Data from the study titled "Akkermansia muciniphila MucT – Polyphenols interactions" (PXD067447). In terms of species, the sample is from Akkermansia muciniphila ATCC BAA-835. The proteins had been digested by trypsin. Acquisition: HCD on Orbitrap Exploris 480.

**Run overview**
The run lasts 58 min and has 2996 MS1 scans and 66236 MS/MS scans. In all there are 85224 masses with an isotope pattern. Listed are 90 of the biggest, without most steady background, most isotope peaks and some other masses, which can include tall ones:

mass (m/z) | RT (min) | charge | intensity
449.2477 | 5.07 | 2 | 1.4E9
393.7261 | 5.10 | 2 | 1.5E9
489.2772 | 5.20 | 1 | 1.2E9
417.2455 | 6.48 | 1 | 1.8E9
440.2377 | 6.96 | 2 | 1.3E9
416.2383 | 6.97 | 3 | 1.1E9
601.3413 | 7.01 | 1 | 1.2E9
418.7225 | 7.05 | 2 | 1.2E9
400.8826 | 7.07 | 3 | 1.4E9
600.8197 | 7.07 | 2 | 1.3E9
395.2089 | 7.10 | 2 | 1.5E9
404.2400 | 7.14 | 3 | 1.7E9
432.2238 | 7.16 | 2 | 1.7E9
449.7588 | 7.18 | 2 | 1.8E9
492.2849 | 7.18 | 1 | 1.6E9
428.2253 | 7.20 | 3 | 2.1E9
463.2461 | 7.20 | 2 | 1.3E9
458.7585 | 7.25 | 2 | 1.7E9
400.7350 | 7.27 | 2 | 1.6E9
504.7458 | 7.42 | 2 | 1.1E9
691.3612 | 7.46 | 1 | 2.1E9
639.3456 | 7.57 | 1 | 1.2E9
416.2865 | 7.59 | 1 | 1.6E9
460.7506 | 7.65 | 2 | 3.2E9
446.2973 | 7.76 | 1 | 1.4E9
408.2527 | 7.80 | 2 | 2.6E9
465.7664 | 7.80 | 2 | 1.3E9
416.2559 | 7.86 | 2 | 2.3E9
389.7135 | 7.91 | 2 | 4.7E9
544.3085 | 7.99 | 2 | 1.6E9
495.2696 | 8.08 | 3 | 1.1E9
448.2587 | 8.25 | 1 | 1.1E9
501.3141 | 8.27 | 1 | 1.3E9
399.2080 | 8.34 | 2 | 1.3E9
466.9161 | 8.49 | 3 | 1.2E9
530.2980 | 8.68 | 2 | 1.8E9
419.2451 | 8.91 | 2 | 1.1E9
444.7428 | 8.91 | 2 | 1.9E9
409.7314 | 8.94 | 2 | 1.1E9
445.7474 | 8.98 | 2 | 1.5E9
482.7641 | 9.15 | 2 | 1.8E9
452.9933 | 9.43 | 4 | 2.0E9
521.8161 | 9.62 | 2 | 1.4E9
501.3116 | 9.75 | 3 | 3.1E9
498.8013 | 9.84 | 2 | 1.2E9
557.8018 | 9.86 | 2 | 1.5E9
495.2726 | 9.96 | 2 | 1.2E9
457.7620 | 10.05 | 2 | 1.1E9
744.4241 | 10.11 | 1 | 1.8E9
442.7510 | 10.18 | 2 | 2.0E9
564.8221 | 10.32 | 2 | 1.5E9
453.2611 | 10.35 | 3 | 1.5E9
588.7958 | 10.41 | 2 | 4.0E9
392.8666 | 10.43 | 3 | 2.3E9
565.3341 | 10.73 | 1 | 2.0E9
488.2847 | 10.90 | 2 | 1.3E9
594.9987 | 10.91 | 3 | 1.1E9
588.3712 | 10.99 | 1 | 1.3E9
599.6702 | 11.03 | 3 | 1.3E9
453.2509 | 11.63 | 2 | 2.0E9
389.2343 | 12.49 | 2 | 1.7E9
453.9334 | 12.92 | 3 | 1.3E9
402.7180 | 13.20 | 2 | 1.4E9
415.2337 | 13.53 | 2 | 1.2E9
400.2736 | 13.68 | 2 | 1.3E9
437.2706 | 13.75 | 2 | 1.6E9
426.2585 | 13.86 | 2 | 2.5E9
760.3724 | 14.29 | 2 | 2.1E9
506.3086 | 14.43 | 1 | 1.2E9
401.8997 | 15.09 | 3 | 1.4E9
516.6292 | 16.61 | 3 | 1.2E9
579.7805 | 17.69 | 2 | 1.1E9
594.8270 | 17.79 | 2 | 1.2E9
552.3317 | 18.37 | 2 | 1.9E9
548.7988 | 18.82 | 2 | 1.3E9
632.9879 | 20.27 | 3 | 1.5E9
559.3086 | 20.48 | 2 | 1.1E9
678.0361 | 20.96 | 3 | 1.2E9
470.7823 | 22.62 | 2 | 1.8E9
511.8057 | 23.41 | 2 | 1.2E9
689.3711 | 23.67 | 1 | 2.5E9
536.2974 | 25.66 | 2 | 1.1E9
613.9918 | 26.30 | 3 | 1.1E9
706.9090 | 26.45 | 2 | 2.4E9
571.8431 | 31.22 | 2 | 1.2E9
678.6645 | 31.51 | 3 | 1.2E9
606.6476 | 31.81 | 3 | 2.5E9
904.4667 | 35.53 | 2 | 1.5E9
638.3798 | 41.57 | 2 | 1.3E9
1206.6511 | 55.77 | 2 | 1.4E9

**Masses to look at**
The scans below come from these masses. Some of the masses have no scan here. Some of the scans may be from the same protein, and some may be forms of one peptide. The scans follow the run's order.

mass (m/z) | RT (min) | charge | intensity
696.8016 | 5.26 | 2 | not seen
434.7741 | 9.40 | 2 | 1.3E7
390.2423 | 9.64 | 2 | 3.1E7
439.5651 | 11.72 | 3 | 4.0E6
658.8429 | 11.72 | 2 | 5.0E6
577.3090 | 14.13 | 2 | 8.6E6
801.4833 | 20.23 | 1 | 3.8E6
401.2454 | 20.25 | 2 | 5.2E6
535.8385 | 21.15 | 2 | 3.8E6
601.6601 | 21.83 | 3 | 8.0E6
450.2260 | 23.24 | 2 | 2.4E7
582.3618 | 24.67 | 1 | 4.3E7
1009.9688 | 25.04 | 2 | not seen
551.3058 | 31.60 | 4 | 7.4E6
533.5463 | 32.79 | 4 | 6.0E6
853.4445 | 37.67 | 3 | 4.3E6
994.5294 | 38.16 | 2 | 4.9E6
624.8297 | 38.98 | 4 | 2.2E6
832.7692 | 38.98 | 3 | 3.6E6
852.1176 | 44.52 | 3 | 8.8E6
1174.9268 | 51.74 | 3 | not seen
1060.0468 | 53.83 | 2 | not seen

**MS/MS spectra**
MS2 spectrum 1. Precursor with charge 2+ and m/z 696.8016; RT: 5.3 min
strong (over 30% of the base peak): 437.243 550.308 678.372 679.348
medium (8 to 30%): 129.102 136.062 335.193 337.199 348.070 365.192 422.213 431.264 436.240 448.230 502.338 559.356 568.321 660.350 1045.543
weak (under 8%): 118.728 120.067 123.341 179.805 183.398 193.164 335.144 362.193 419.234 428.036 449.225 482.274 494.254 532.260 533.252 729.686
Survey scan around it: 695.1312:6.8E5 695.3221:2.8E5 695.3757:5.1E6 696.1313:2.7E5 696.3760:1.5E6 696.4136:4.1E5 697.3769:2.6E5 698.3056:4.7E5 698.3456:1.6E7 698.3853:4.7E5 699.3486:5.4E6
Peaks accounted for: -
Peptide call: KENEPAMESGVDS
Conf.: possible
Source protein: HlyC/CorC family transporter (CXU22_01475, A0A2N8HG22), if the peptide is right

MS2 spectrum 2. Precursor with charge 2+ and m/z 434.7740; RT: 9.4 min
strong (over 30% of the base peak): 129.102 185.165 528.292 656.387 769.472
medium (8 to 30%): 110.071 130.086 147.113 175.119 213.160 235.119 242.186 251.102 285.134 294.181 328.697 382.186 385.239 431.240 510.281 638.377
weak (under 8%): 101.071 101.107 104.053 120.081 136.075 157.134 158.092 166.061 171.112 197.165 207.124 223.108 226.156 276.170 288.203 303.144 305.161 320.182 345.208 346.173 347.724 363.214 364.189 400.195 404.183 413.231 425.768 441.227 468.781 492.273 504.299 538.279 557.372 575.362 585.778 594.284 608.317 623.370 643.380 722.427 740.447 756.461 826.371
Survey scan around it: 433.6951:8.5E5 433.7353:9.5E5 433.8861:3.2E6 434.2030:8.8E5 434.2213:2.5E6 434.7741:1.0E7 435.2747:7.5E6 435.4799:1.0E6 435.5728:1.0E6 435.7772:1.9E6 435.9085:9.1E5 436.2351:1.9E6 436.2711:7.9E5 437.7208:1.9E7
Peaks accounted for:
* 101.11 = immonium K
* 110.07 = immonium H
* 120.08 = immonium F
* 129.10 = y1-H2O
* 130.09 = y1-NH3
* 147.11 = y1
* 185.17 = a2
* 207.12 = internal-PH-CO
* 213.16 = b2
* 226.16 = internal-KP
* 235.12 = internal-PH
* 242.19 = internal-LK
* 276.17 = y2-H2O
* 285.13 = internal-HF
* 294.18 = y2
* 320.18 = y5-NH3^2
* 328.70 = y5^2
* 363.21 = internal-KPH
* 382.19 = internal-PHF
* 385.24 = y6^2
* 413.23 = y3-H2O
* 425.77 = precursor-H2O^2
* 431.24 = y3
* 510.28 = y4-H2O
* 528.29 = y4
* 575.36 = b5
* 656.39 = y5
* 722.43 = b6
* 769.47 = y6
Peptide call: VLKPHFK
Conf.: confident
Source protein: non-specific serine/threonine protein kinase (Amuc_1421, B2UKX1)

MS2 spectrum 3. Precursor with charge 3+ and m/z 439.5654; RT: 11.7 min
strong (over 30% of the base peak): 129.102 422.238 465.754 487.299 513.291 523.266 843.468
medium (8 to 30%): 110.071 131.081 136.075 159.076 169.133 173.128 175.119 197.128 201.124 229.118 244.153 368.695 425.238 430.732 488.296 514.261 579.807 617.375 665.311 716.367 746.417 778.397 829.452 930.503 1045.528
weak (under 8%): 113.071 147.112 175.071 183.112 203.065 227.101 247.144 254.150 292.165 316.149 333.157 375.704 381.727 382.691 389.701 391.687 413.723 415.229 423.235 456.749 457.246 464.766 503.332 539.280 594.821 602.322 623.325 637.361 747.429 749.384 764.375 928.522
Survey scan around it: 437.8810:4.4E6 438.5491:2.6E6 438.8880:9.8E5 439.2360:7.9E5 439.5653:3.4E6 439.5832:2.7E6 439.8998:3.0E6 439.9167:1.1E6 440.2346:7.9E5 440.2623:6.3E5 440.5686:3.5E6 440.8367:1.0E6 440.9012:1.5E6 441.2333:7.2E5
Peaks accounted for:
* 131.08 = a2
* 159.08 = b2
* 173.13 = internal-SL-CO
* 175.07 = internal-DS-CO
* 175.12 = y1
* 183.11 = internal-SL-H2O
* 201.12 = internal-SL
* 203.07 = internal-DS
* 227.10 = internal-PE
* 229.12 = internal-LD
* 254.15 = b3-H2O
* 316.15 = internal-SLD
* 413.72 = y7-NH3^2
* 422.24 = y7^2
* 456.75 = y8-H2O^2
* 457.25 = y8-NH3^2
* 465.75 = y8^2
* 503.33 = y4
* 514.26 = y9-H2O^2
* 523.27 = y9^2
* 579.81 = y10^2
* 617.38 = y5
* 623.33 = y11^2
* 746.42 = y6
* 843.47 = y7
* 930.50 = y8
* 1045.53 = y9
Peptide call: ASLDSPENSKLR
Conf.: confident
Source protein: non-specific serine/threonine protein kinase (Amuc_1421, B2UKX1)
Further peaks fit a co-eluting peptide: KYPVLNDPSKR/3 at m/z 439.58, with b2 292.17, y4 487.30, y5 602.32, y6 716.37, y7 829.45, y8 928.52

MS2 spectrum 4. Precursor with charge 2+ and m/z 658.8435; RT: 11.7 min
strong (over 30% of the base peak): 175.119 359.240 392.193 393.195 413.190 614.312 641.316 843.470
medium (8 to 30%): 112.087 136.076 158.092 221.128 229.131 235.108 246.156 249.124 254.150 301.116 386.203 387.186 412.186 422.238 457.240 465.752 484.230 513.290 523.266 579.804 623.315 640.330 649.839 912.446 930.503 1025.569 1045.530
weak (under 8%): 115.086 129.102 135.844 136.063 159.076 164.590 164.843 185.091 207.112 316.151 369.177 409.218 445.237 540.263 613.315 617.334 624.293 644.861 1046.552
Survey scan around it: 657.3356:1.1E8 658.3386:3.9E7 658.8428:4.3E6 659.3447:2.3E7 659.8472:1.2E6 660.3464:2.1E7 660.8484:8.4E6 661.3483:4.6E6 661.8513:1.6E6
The same neutral mass as scan 3, at another charge and at about the same time. The peaks in common include that scan's y7, y7^2, y8, y8^2, y9, y9^2, y10^2 and y11^2.
Peaks accounted for:
* 112.09 = immonium R-NH3
* 158.09 = y1-NH3
* 159.08 = b2
* 175.12 = y1
* 185.09 = internal-SP
* 254.15 = b3-H2O
* 316.15 = internal-SLD
* 369.18 = b4-H2O
* 387.19 = b4
* 422.24 = y7^2
* 457.24 = y8-NH3^2
* 465.75 = y8^2
* 523.27 = y9^2
* 579.80 = y10^2
* 614.31 = y11-H2O^2
* 623.32 = y11^2
* 649.84 = precursor-H2O^2
* 843.47 = y7
* 930.50 = y8
* 1045.53 = y9
Peptide call: ASLDSPENSKLR
Conf.: confident
Source protein: non-specific serine/threonine protein kinase (Amuc_1421, B2UKX1)

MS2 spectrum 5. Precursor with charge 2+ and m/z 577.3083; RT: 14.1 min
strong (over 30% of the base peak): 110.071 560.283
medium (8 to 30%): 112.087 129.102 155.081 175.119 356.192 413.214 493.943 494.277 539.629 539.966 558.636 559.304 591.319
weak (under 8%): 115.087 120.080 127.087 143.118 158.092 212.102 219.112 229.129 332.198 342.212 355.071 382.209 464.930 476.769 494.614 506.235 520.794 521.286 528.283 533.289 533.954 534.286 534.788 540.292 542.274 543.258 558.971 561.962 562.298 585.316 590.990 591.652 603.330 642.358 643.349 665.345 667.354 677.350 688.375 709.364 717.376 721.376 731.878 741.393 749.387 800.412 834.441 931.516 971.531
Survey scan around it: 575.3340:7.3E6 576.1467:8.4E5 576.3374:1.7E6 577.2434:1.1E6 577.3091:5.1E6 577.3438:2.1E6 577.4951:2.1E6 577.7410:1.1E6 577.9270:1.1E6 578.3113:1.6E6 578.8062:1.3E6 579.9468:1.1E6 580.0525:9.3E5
Peaks accounted for: -
Peptide call: no peptide assigned

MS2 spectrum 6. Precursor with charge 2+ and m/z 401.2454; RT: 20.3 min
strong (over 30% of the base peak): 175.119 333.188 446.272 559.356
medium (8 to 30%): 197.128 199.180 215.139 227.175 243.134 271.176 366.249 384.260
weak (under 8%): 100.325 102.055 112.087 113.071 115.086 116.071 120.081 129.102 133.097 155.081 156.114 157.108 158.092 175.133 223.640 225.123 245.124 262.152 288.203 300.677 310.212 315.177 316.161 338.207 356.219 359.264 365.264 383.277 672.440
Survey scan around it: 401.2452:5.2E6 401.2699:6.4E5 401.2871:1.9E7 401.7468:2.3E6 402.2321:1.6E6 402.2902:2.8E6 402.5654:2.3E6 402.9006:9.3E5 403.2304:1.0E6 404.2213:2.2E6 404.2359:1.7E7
Peaks accounted for:
* 102.06 = a1
* 112.09 = immonium R-NH3
* 157.11 = y1-H2O
* 158.09 = y1-NH3
* 175.12 = y1
* 199.18 = internal-LL-CO
* 215.14 = a2
* 223.64 = y4^2
* 225.12 = b2-H2O
* 227.18 = internal-LL
* 243.13 = b2
* 245.12 = y2-NH3
* 262.15 = y2
* 271.18 = y5-H2O^2
* 315.18 = y3-H2O
* 316.16 = y3-NH3
* 333.19 = y3
* 338.21 = b3-H2O
* 356.22 = b3
* 446.27 = y4
* 559.36 = y5
* 672.44 = y6
Peptide call: ELLIASR
Conf.: confident
Source protein: non-specific serine/threonine protein kinase (Amuc_1421, B2UKX1)

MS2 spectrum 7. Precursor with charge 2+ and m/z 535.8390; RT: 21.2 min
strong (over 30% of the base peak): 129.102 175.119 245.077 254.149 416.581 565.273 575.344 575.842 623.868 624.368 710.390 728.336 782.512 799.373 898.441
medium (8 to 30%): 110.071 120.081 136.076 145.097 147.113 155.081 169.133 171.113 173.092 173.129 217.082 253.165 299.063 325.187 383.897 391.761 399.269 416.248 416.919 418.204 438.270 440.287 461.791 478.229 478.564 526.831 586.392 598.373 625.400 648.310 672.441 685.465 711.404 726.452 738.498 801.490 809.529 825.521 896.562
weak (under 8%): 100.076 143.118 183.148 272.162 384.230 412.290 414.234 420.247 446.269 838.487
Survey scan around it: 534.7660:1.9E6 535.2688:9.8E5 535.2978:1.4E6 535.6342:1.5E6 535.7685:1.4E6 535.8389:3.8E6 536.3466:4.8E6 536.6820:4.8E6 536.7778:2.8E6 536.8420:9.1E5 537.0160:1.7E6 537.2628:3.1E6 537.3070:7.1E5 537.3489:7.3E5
Compared with scan 6, the neutral mass is about 269.19 Da heavier. The peaks in common include scan 6's y1, y4 and y6. Moved by the same mass: scan 6's b3 to 625.40 (b5 here).
Peaks accounted for:
* 175.12 = y1
* 253.17 = b2-NH3
* 446.27 = y4
* 526.83 = precursor-H2O^2
* 625.40 = b5
* 672.44 = y6
* 738.50 = b6
* 801.49 = y7
* 809.53 = b7
* 896.56 = b8
Peptide call: LRELLIASR
Conf.: probable
Source protein: non-specific serine/threonine protein kinase (Amuc_1421, B2UKX1)
Further peaks fit a co-eluting peptide: ATVAYFQDR/2 at m/z 535.77, with b2 173.09, b3 272.16, y3 418.20, y4 565.27, y5 728.34, y6 799.37, y7 898.44

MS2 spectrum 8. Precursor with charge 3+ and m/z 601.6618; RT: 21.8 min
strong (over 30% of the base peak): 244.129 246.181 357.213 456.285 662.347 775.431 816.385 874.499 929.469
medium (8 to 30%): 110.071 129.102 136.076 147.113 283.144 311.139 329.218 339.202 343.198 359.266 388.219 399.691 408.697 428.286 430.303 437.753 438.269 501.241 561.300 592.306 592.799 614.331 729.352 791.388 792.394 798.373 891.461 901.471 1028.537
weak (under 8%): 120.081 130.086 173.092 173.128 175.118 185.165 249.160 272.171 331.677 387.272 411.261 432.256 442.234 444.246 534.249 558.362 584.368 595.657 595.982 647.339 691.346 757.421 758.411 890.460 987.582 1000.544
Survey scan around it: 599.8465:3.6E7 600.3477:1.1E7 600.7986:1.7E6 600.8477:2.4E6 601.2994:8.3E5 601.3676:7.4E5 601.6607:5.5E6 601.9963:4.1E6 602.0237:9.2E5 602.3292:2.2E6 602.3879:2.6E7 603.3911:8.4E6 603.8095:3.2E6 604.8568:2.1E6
Peaks accounted for:
* 129.10 = y1-H2O
* 130.09 = y1-NH3
* 147.11 = y1
* 331.68 = y5^2
* 388.22 = y6^2
* 399.69 = b7-H2O^2
* 408.70 = b7^2
* 432.26 = y3
* 437.75 = y7^2
* 501.24 = b4
* 561.30 = y4
* 595.66 = precursor-H2O^3
* 595.98 = precursor-NH3^3
* 614.33 = b5
* 662.35 = y5
* 729.35 = b6
* 757.42 = y6-H2O
* 758.41 = y6-NH3
* 775.43 = y6
* 798.37 = b7-H2O
* 816.39 = b7
* 874.50 = y7
* 901.47 = a8
* 929.47 = b8
* 987.58 = y8
* 1000.54 = a9
* 1028.54 = b9
Peptide call: NRTEIDSIVLTEREK
Conf.: confident
Source protein: non-specific serine/threonine protein kinase (Amuc_1421, B2UKX1)

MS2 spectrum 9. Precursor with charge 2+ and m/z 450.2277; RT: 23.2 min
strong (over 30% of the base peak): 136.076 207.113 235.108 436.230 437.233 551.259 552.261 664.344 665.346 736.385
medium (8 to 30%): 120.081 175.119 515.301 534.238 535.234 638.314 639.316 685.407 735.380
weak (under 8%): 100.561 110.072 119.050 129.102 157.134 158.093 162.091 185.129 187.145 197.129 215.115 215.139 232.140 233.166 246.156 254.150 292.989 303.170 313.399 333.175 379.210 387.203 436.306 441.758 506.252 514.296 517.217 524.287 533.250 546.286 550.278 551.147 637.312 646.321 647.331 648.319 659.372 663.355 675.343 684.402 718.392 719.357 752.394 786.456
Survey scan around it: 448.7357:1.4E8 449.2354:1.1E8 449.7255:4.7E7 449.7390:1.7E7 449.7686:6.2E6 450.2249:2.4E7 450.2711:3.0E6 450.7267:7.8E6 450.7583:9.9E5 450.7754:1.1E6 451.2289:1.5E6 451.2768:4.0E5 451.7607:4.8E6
Peaks accounted for: -
Peptide call: unassigned

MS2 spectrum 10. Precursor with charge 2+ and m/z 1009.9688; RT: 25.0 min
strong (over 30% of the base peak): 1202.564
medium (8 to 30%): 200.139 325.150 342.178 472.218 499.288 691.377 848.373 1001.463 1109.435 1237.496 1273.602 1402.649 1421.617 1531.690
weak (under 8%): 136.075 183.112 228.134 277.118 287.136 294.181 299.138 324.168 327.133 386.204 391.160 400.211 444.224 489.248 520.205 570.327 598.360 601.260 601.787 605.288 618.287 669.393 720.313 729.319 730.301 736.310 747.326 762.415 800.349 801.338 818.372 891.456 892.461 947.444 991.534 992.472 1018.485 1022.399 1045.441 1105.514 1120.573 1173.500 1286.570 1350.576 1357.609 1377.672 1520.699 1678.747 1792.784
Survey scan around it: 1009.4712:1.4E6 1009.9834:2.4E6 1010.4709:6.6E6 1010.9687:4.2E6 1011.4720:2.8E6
Peaks accounted for: -
Peptide call: unknown

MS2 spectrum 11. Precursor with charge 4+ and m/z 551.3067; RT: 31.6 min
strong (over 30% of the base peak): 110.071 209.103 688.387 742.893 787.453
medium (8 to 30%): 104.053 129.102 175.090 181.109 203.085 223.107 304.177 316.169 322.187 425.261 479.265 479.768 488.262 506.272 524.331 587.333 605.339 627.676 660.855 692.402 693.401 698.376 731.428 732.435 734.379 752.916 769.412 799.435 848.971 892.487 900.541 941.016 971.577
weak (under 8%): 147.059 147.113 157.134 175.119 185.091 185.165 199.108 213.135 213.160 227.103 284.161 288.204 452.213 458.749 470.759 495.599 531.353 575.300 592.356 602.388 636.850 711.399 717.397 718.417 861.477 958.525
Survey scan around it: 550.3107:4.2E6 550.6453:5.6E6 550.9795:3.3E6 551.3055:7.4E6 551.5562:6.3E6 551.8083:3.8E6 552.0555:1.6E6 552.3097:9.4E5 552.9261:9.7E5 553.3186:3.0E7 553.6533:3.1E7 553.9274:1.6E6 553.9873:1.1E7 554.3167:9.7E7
Peaks accounted for:
* 110.07 = immonium H
* 175.12 = y1
* 181.11 = a2
* 185.09 = internal-PS
* 185.17 = internal-VL-CO
* 209.10 = b2
* 213.14 = y3^2
* 213.16 = internal-VL
* 284.16 = internal-PSV
* 288.20 = y2
* 304.18 = b3-H2O
* 322.19 = b3
* 425.26 = y3
* 488.26 = b5-H2O
* 495.60 = y12^3
* 506.27 = b5
* 524.33 = y4
* 587.33 = b6-H2O
* 605.34 = b6
* 627.68 = y16^3
* 636.85 = y10^2
* 660.86 = b12^2
* 698.38 = y5
* 717.40 = b13^2
* 718.42 = b7
* 734.38 = y12-NH3^2
* 742.89 = y12^2
* 752.92 = b14^2
* 769.41 = y6
* 799.44 = y13^2
* 848.97 = y14^2
* 892.49 = y15^2
* 941.02 = y16^2
Peptide call: HALPSVLPDRFSLAC[Propionamide]VHLR
Conf.: probable
Source protein: non-specific serine/threonine protein kinase (Amuc_1421, B2UKX1)

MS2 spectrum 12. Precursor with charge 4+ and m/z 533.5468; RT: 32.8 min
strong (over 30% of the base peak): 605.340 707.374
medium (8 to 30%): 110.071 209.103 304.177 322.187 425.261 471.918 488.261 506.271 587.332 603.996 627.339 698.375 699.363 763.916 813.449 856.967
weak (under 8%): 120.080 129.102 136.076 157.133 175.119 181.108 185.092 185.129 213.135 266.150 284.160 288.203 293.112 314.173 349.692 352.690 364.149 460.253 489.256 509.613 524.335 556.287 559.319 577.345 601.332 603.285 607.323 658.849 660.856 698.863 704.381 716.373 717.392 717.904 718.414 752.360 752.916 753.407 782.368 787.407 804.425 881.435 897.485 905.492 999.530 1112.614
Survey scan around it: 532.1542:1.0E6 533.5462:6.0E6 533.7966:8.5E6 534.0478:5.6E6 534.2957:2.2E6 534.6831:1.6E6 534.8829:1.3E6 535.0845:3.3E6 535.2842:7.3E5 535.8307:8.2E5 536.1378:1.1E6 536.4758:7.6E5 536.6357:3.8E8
Against scan 11, the neutral mass is about 71.04 Da lighter. The peaks in common include scan 11's b12^2, b13^2, b14^2, y1, y2, y3, y3^2 and y4. Moved by the same mass, divided by the ion's charge: scan 11's y5 to 627.34, y6 to 698.38, y10^2 to 601.33, y12^2 to 707.37, y12^3 to 471.92.
Peaks accounted for:
* 110.07 = immonium H
* 120.08 = immonium F
* 157.13 = internal-AL-CO
* 175.12 = y1
* 181.11 = a2
* 185.09 = internal-PS
* 185.13 = internal-AL
* 209.10 = b2
* 213.14 = y3^2
* 266.15 = internal-PSV-H2O
* 284.16 = internal-PSV
* 288.20 = y2
* 304.18 = b3-H2O
* 314.17 = y5^2
* 322.19 = b3
* 349.69 = y6^2
* 425.26 = y3
* 471.92 = y12^3
* 488.26 = b5-H2O
* 506.27 = b5
* 509.61 = y13^3
* 524.34 = y4
* 577.35 = a6
* 587.33 = b6-H2O
* 601.33 = y10^2
* 603.29 = internal-PDRFS
* 604.00 = y16^3
* 605.34 = b6
* 627.34 = y5
* 658.85 = y11^2
* 660.86 = b12^2
* 698.38 = y6
* 698.86 = y12-NH3^2
* 699.36 = y12-NH3^2 isotope
* 707.37 = y12^2
* 716.37 = internal-PDRFSL
* 717.39 = b13^2
* 752.92 = b14^2
* 763.92 = y13^2
* 804.43 = b15^2
* 813.45 = y14^2
* 856.97 = y15^2
* 905.49 = y16^2
Peptide call: HALPSVLPDRFSLACVHLR
Conf.: confident
Source protein: non-specific serine/threonine protein kinase (Amuc_1421, B2UKX1)

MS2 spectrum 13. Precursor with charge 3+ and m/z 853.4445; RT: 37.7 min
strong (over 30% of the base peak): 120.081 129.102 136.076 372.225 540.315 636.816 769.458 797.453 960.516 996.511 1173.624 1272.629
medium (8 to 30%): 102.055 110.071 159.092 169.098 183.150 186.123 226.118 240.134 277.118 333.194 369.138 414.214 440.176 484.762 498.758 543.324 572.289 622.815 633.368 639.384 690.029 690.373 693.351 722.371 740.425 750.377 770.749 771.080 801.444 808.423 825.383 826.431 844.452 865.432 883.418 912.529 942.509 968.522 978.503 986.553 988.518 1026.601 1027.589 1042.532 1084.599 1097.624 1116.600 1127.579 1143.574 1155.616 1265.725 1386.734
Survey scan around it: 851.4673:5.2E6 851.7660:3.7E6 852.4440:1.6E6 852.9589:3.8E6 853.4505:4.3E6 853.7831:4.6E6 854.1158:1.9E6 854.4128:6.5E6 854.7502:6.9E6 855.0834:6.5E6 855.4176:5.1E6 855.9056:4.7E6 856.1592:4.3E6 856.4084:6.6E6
Peaks accounted for:
* 102.06 = a1
* 120.08 = immonium F
* 129.10 = y1-H2O
* 136.08 = immonium Y
* 169.10 = internal-PA
* 226.12 = internal-PQ
* 277.12 = internal-FE
* 372.23 = y3
* 498.76 = b10^2
* 540.32 = y5
* 572.29 = b11^2
* 636.82 = b12^2
* 639.38 = y6
* 693.35 = b13^2
* 740.43 = y7
* 750.38 = b15^2
* 797.45 = y8
* 865.43 = b9-H2O
* 883.42 = b9
* 942.51 = y9-H2O
* 960.52 = y9
* 978.50 = b10-H2O
* 996.51 = b10
* 1116.60 = y11
* 1143.57 = b11
* 1155.62 = y12-H2O
* 1173.62 = y12
* 1272.63 = b12
Peptide call: EGDLRSPAGIFELGGVYGTVPAPQK
Conf.: confident
Source protein: L,D-TPase catalytic domain-containing protein (Amuc_0966, B2UQR3)

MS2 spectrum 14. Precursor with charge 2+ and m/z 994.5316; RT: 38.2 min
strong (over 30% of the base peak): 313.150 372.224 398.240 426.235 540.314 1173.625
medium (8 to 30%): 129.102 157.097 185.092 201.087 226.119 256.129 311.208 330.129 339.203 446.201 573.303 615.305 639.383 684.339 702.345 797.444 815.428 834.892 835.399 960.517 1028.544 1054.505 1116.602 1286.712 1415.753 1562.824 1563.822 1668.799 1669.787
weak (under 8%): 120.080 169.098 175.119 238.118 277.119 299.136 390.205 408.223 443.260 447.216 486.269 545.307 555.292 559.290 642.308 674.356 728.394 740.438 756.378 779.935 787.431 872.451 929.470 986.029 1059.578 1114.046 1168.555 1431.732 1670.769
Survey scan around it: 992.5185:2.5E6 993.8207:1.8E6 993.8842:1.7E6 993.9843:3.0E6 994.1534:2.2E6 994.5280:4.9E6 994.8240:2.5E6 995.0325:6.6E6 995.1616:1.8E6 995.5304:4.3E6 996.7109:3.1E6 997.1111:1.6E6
Relative to scan 13, this peptide measures about 570.26 Da lighter. The peaks in common include scan 13's y3, y5, y6, y8, y9, y11 and y12. Shifted by that mass: scan 13's b9 to 313.15 (b4 here), b11 to 573.30 (b6 here).
Peaks accounted for:
* 120.08 = immonium F
* 129.10 = y1-H2O
* 157.10 = a2
* 169.10 = internal-PA
* 185.09 = b2
* 226.12 = internal-PQ
* 238.12 = b3-H2O
* 256.13 = b3
* 277.12 = internal-FE
* 313.15 = b4
* 339.20 = internal-PAGI
* 372.22 = y3
* 390.21 = internal-IFE
* 398.24 = a5
* 408.22 = b5-H2O
* 426.24 = b5
* 443.26 = y4
* 486.27 = internal-PAGIF
* 540.31 = y5
* 545.31 = a6
* 555.29 = b6-H2O
* 573.30 = b6
* 639.38 = y6
* 684.34 = b7-H2O
* 702.35 = b7
* 787.43 = a8
* 797.44 = y8
* 815.43 = b8
* 872.45 = b9
* 929.47 = b10
* 960.52 = y9
* 1028.54 = b11
* 1059.58 = y10
* 1116.60 = y11
* 1173.63 = y12
* 1286.71 = y13
* 1415.75 = y14
* 1562.82 = y15
* 1563.82 = y15 isotope
Peptide call: SPAGIFELGGVYGTVPAPQK
Conf.: confident
Source protein: L,D-TPase catalytic domain-containing protein (Amuc_0966, B2UQR3)

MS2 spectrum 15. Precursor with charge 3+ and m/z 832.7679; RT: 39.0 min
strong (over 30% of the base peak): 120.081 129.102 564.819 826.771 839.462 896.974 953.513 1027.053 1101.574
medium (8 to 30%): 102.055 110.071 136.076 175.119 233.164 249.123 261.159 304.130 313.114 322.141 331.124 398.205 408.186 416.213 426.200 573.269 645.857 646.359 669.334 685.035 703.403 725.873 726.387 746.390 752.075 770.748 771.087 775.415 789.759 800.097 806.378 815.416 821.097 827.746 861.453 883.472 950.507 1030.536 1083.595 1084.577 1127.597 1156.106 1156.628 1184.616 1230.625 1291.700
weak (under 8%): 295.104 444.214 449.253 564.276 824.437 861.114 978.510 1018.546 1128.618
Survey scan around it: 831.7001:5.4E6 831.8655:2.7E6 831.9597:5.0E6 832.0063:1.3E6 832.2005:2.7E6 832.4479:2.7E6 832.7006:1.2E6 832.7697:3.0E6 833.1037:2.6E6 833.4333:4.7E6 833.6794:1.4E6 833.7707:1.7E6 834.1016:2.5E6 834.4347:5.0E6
Peaks accounted for:
* 102.06 = a1
* 120.08 = immonium F
* 175.12 = y1
* 233.16 = internal-LF-CO
* 261.16 = internal-LF
* 313.11 = b4-H2O
* 331.12 = b4
* 416.21 = a5
* 426.20 = b5-H2O
* 444.21 = b5
* 573.27 = b6-H2O
* 669.33 = y11^2
* 725.87 = y12^2
* 770.75 = y20^3
* 771.09 = y20^3 isotope
* 775.42 = y13^2
* 789.76 = y21^3
* 806.38 = y7
* 826.77 = precursor-H2O^3
* 839.46 = y14^2
* 896.97 = y15^2
* 953.51 = y16^2
* 1018.55 = y17-NH3^2
* 1027.05 = y17^2
* 1083.60 = y18^2
Peptide call: EGGSLFIDKVILFRDGQEVMSR
Conf.: probable
Source protein: non-specific serine/threonine protein kinase (Amuc_1421, B2UKX1)

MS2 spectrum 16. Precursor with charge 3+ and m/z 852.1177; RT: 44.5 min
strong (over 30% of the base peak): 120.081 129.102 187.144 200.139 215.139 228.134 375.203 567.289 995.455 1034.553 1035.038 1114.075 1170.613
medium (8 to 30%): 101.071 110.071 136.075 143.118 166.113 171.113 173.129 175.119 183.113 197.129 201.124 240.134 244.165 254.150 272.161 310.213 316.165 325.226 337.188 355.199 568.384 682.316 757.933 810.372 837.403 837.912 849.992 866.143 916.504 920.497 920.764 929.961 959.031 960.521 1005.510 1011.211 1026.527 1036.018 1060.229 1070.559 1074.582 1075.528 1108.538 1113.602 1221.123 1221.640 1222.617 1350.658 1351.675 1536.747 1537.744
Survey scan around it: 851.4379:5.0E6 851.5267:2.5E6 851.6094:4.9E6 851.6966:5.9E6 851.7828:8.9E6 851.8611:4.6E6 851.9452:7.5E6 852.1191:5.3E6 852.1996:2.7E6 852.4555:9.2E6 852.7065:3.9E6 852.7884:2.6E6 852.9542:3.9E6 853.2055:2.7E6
Peaks accounted for: -
Peptide call: no peptide assigned

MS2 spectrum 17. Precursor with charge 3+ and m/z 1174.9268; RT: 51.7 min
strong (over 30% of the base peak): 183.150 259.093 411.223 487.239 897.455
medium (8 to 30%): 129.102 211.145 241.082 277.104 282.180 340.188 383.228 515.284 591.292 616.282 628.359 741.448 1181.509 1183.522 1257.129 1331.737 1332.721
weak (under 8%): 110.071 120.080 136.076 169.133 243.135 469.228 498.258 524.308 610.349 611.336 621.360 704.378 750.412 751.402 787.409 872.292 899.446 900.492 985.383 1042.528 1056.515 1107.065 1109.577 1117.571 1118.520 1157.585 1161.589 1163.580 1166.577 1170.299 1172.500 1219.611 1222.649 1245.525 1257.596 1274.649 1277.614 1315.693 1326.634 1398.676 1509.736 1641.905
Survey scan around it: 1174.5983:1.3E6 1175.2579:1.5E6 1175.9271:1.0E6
Peaks accounted for:
* 110.07 = immonium H
* 120.08 = immonium F
* 136.08 = immonium Y
* 183.15 = internal-IP-CO
* 211.15 = internal-IP
* 243.14 = internal-IE
* 259.09 = y2-H2O
* 277.10 = y2
* 282.18 = internal-PLA
* 340.19 = internal-IPE
* 383.23 = b4-H2O
* 411.22 = internal-PLAE
* 469.23 = y4-H2O
* 487.24 = y4
* 498.26 = b5-NH3
* 515.28 = b5
* 591.29 = internal-PEHNI
* 610.35 = b6-H2O
* 611.34 = b6-NH3
* 616.28 = y5
* 621.36 = internal-PLAEPI
* 628.36 = b6
* 741.45 = b7
* 897.46 = y8
* 1331.74 = b12
* 1509.74 = b27-NH3^2
Peptide call: ISSINLIPEHNIPVIFDDSYEDIPLAEPIEE with an M+1 precursor
Conf.: likely
Alternatives: ISSINLIPEHN[Deamidated]IPVIFDDSYEDIPLAEPIEE - unlikely
Source protein: Putative cell division protein ftsQ (ftsQ, D2N2G8)

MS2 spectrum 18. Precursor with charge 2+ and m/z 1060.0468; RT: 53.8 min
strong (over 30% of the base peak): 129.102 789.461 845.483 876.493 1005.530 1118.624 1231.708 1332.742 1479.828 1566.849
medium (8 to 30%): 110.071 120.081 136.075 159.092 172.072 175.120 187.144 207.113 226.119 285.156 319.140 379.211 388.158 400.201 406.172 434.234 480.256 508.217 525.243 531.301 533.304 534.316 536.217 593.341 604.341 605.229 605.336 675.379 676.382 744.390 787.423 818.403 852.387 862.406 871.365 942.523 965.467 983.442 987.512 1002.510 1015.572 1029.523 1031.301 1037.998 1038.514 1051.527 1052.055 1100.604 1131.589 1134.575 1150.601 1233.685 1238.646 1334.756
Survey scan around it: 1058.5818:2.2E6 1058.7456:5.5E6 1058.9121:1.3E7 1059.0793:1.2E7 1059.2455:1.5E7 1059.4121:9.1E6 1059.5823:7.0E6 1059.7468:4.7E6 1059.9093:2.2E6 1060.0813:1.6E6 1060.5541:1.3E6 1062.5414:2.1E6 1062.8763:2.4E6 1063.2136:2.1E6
Peaks accounted for:
* 120.08 = immonium F
* 172.07 = internal-NG
* 175.12 = y1
* 207.11 = a2
* 319.14 = internal-FNG
* 379.21 = y3
* 388.16 = b4-H2O
* 406.17 = b4
* 480.26 = y4
* 536.22 = b5-NH3
* 593.34 = y5
* 675.38 = y6-NH3
* 789.46 = y7
* 871.37 = b8-NH3
* 876.49 = y8
* 987.51 = y9-H2O
* 1005.53 = y9
* 1051.53 = precursor-NH3^2
* 1100.60 = y10-H2O
* 1118.62 = y10
* 1231.71 = y11
* 1332.74 = y12
* 1479.83 = y13
* 1566.85 = y14
Peptide call: SFNGFSFTLIESPVLTGFR
Conf.: confident
Source protein: non-specific serine/threonine protein kinase (Amuc_1421, B2UKX1)

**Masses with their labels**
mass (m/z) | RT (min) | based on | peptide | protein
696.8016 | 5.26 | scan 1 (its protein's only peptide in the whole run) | KENEPAMESGVDS (uncertain) | HlyC/CorC family transporter (A0A2N8HG22), if the peptide is right (rests on one peptide)
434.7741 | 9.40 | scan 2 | VLKPHFK | non-specific serine/threonine protein kinase (B2UKX1)
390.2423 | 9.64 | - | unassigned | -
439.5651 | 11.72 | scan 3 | ASLDSPENSKLR | non-specific serine/threonine protein kinase (B2UKX1)
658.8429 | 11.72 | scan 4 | ASLDSPENSKLR | non-specific serine/threonine protein kinase (B2UKX1)
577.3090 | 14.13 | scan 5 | unassigned | -
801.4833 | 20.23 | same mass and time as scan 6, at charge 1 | ELLIASR | non-specific serine/threonine protein kinase (B2UKX1)
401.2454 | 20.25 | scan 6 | ELLIASR | non-specific serine/threonine protein kinase (B2UKX1)
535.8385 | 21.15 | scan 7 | LRELLIASR | non-specific serine/threonine protein kinase (B2UKX1)
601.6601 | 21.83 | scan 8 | NRTEIDSIVLTEREK | non-specific serine/threonine protein kinase (B2UKX1)
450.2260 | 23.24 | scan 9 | unassigned | -
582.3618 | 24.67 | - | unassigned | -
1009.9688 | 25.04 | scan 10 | unassigned | -
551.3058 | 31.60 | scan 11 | HALPSVLPDRFSLAC[Propionamide]VHLR | non-specific serine/threonine protein kinase (B2UKX1)
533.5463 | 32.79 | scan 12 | HALPSVLPDRFSLACVHLR | non-specific serine/threonine protein kinase (B2UKX1)
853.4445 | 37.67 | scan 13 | EGDLRSPAGIFELGGVYGTVPAPQK | L,D-TPase catalytic domain-containing protein (B2UQR3)
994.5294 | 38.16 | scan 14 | SPAGIFELGGVYGTVPAPQK | L,D-TPase catalytic domain-containing protein (B2UQR3)
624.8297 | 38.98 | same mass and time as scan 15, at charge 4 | EGGSLFIDKVILFRDGQEVMSR | non-specific serine/threonine protein kinase (B2UKX1)
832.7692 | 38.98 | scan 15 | EGGSLFIDKVILFRDGQEVMSR | non-specific serine/threonine protein kinase (B2UKX1)
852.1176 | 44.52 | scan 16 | unassigned | -
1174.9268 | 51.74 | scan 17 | ISSINLIPEHNIPVIFDDSYEDIPLAEPIEE with an M+1 precursor (uncertain) | ftsQ
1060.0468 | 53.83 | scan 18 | SFNGFSFTLIESPVLTGFR | non-specific serine/threonine protein kinase (B2UKX1)

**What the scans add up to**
- Scans 2, 3, 4, 6, 7, 8, 11, 12, 15 and 18: 8 peptides of non-specific serine/threonine protein kinase (Amuc_1421, B2UKX1). These scans cover residues 452-470, 496-514, 556-562, 574-592, 595-609 and 788-809 of its 871 residues.
- Scans 13 and 14: 2 peptides of L,D-TPase catalytic domain-containing protein (Amuc_0966, B2UQR3). These scans cover residues 91-115 of its 248 residues.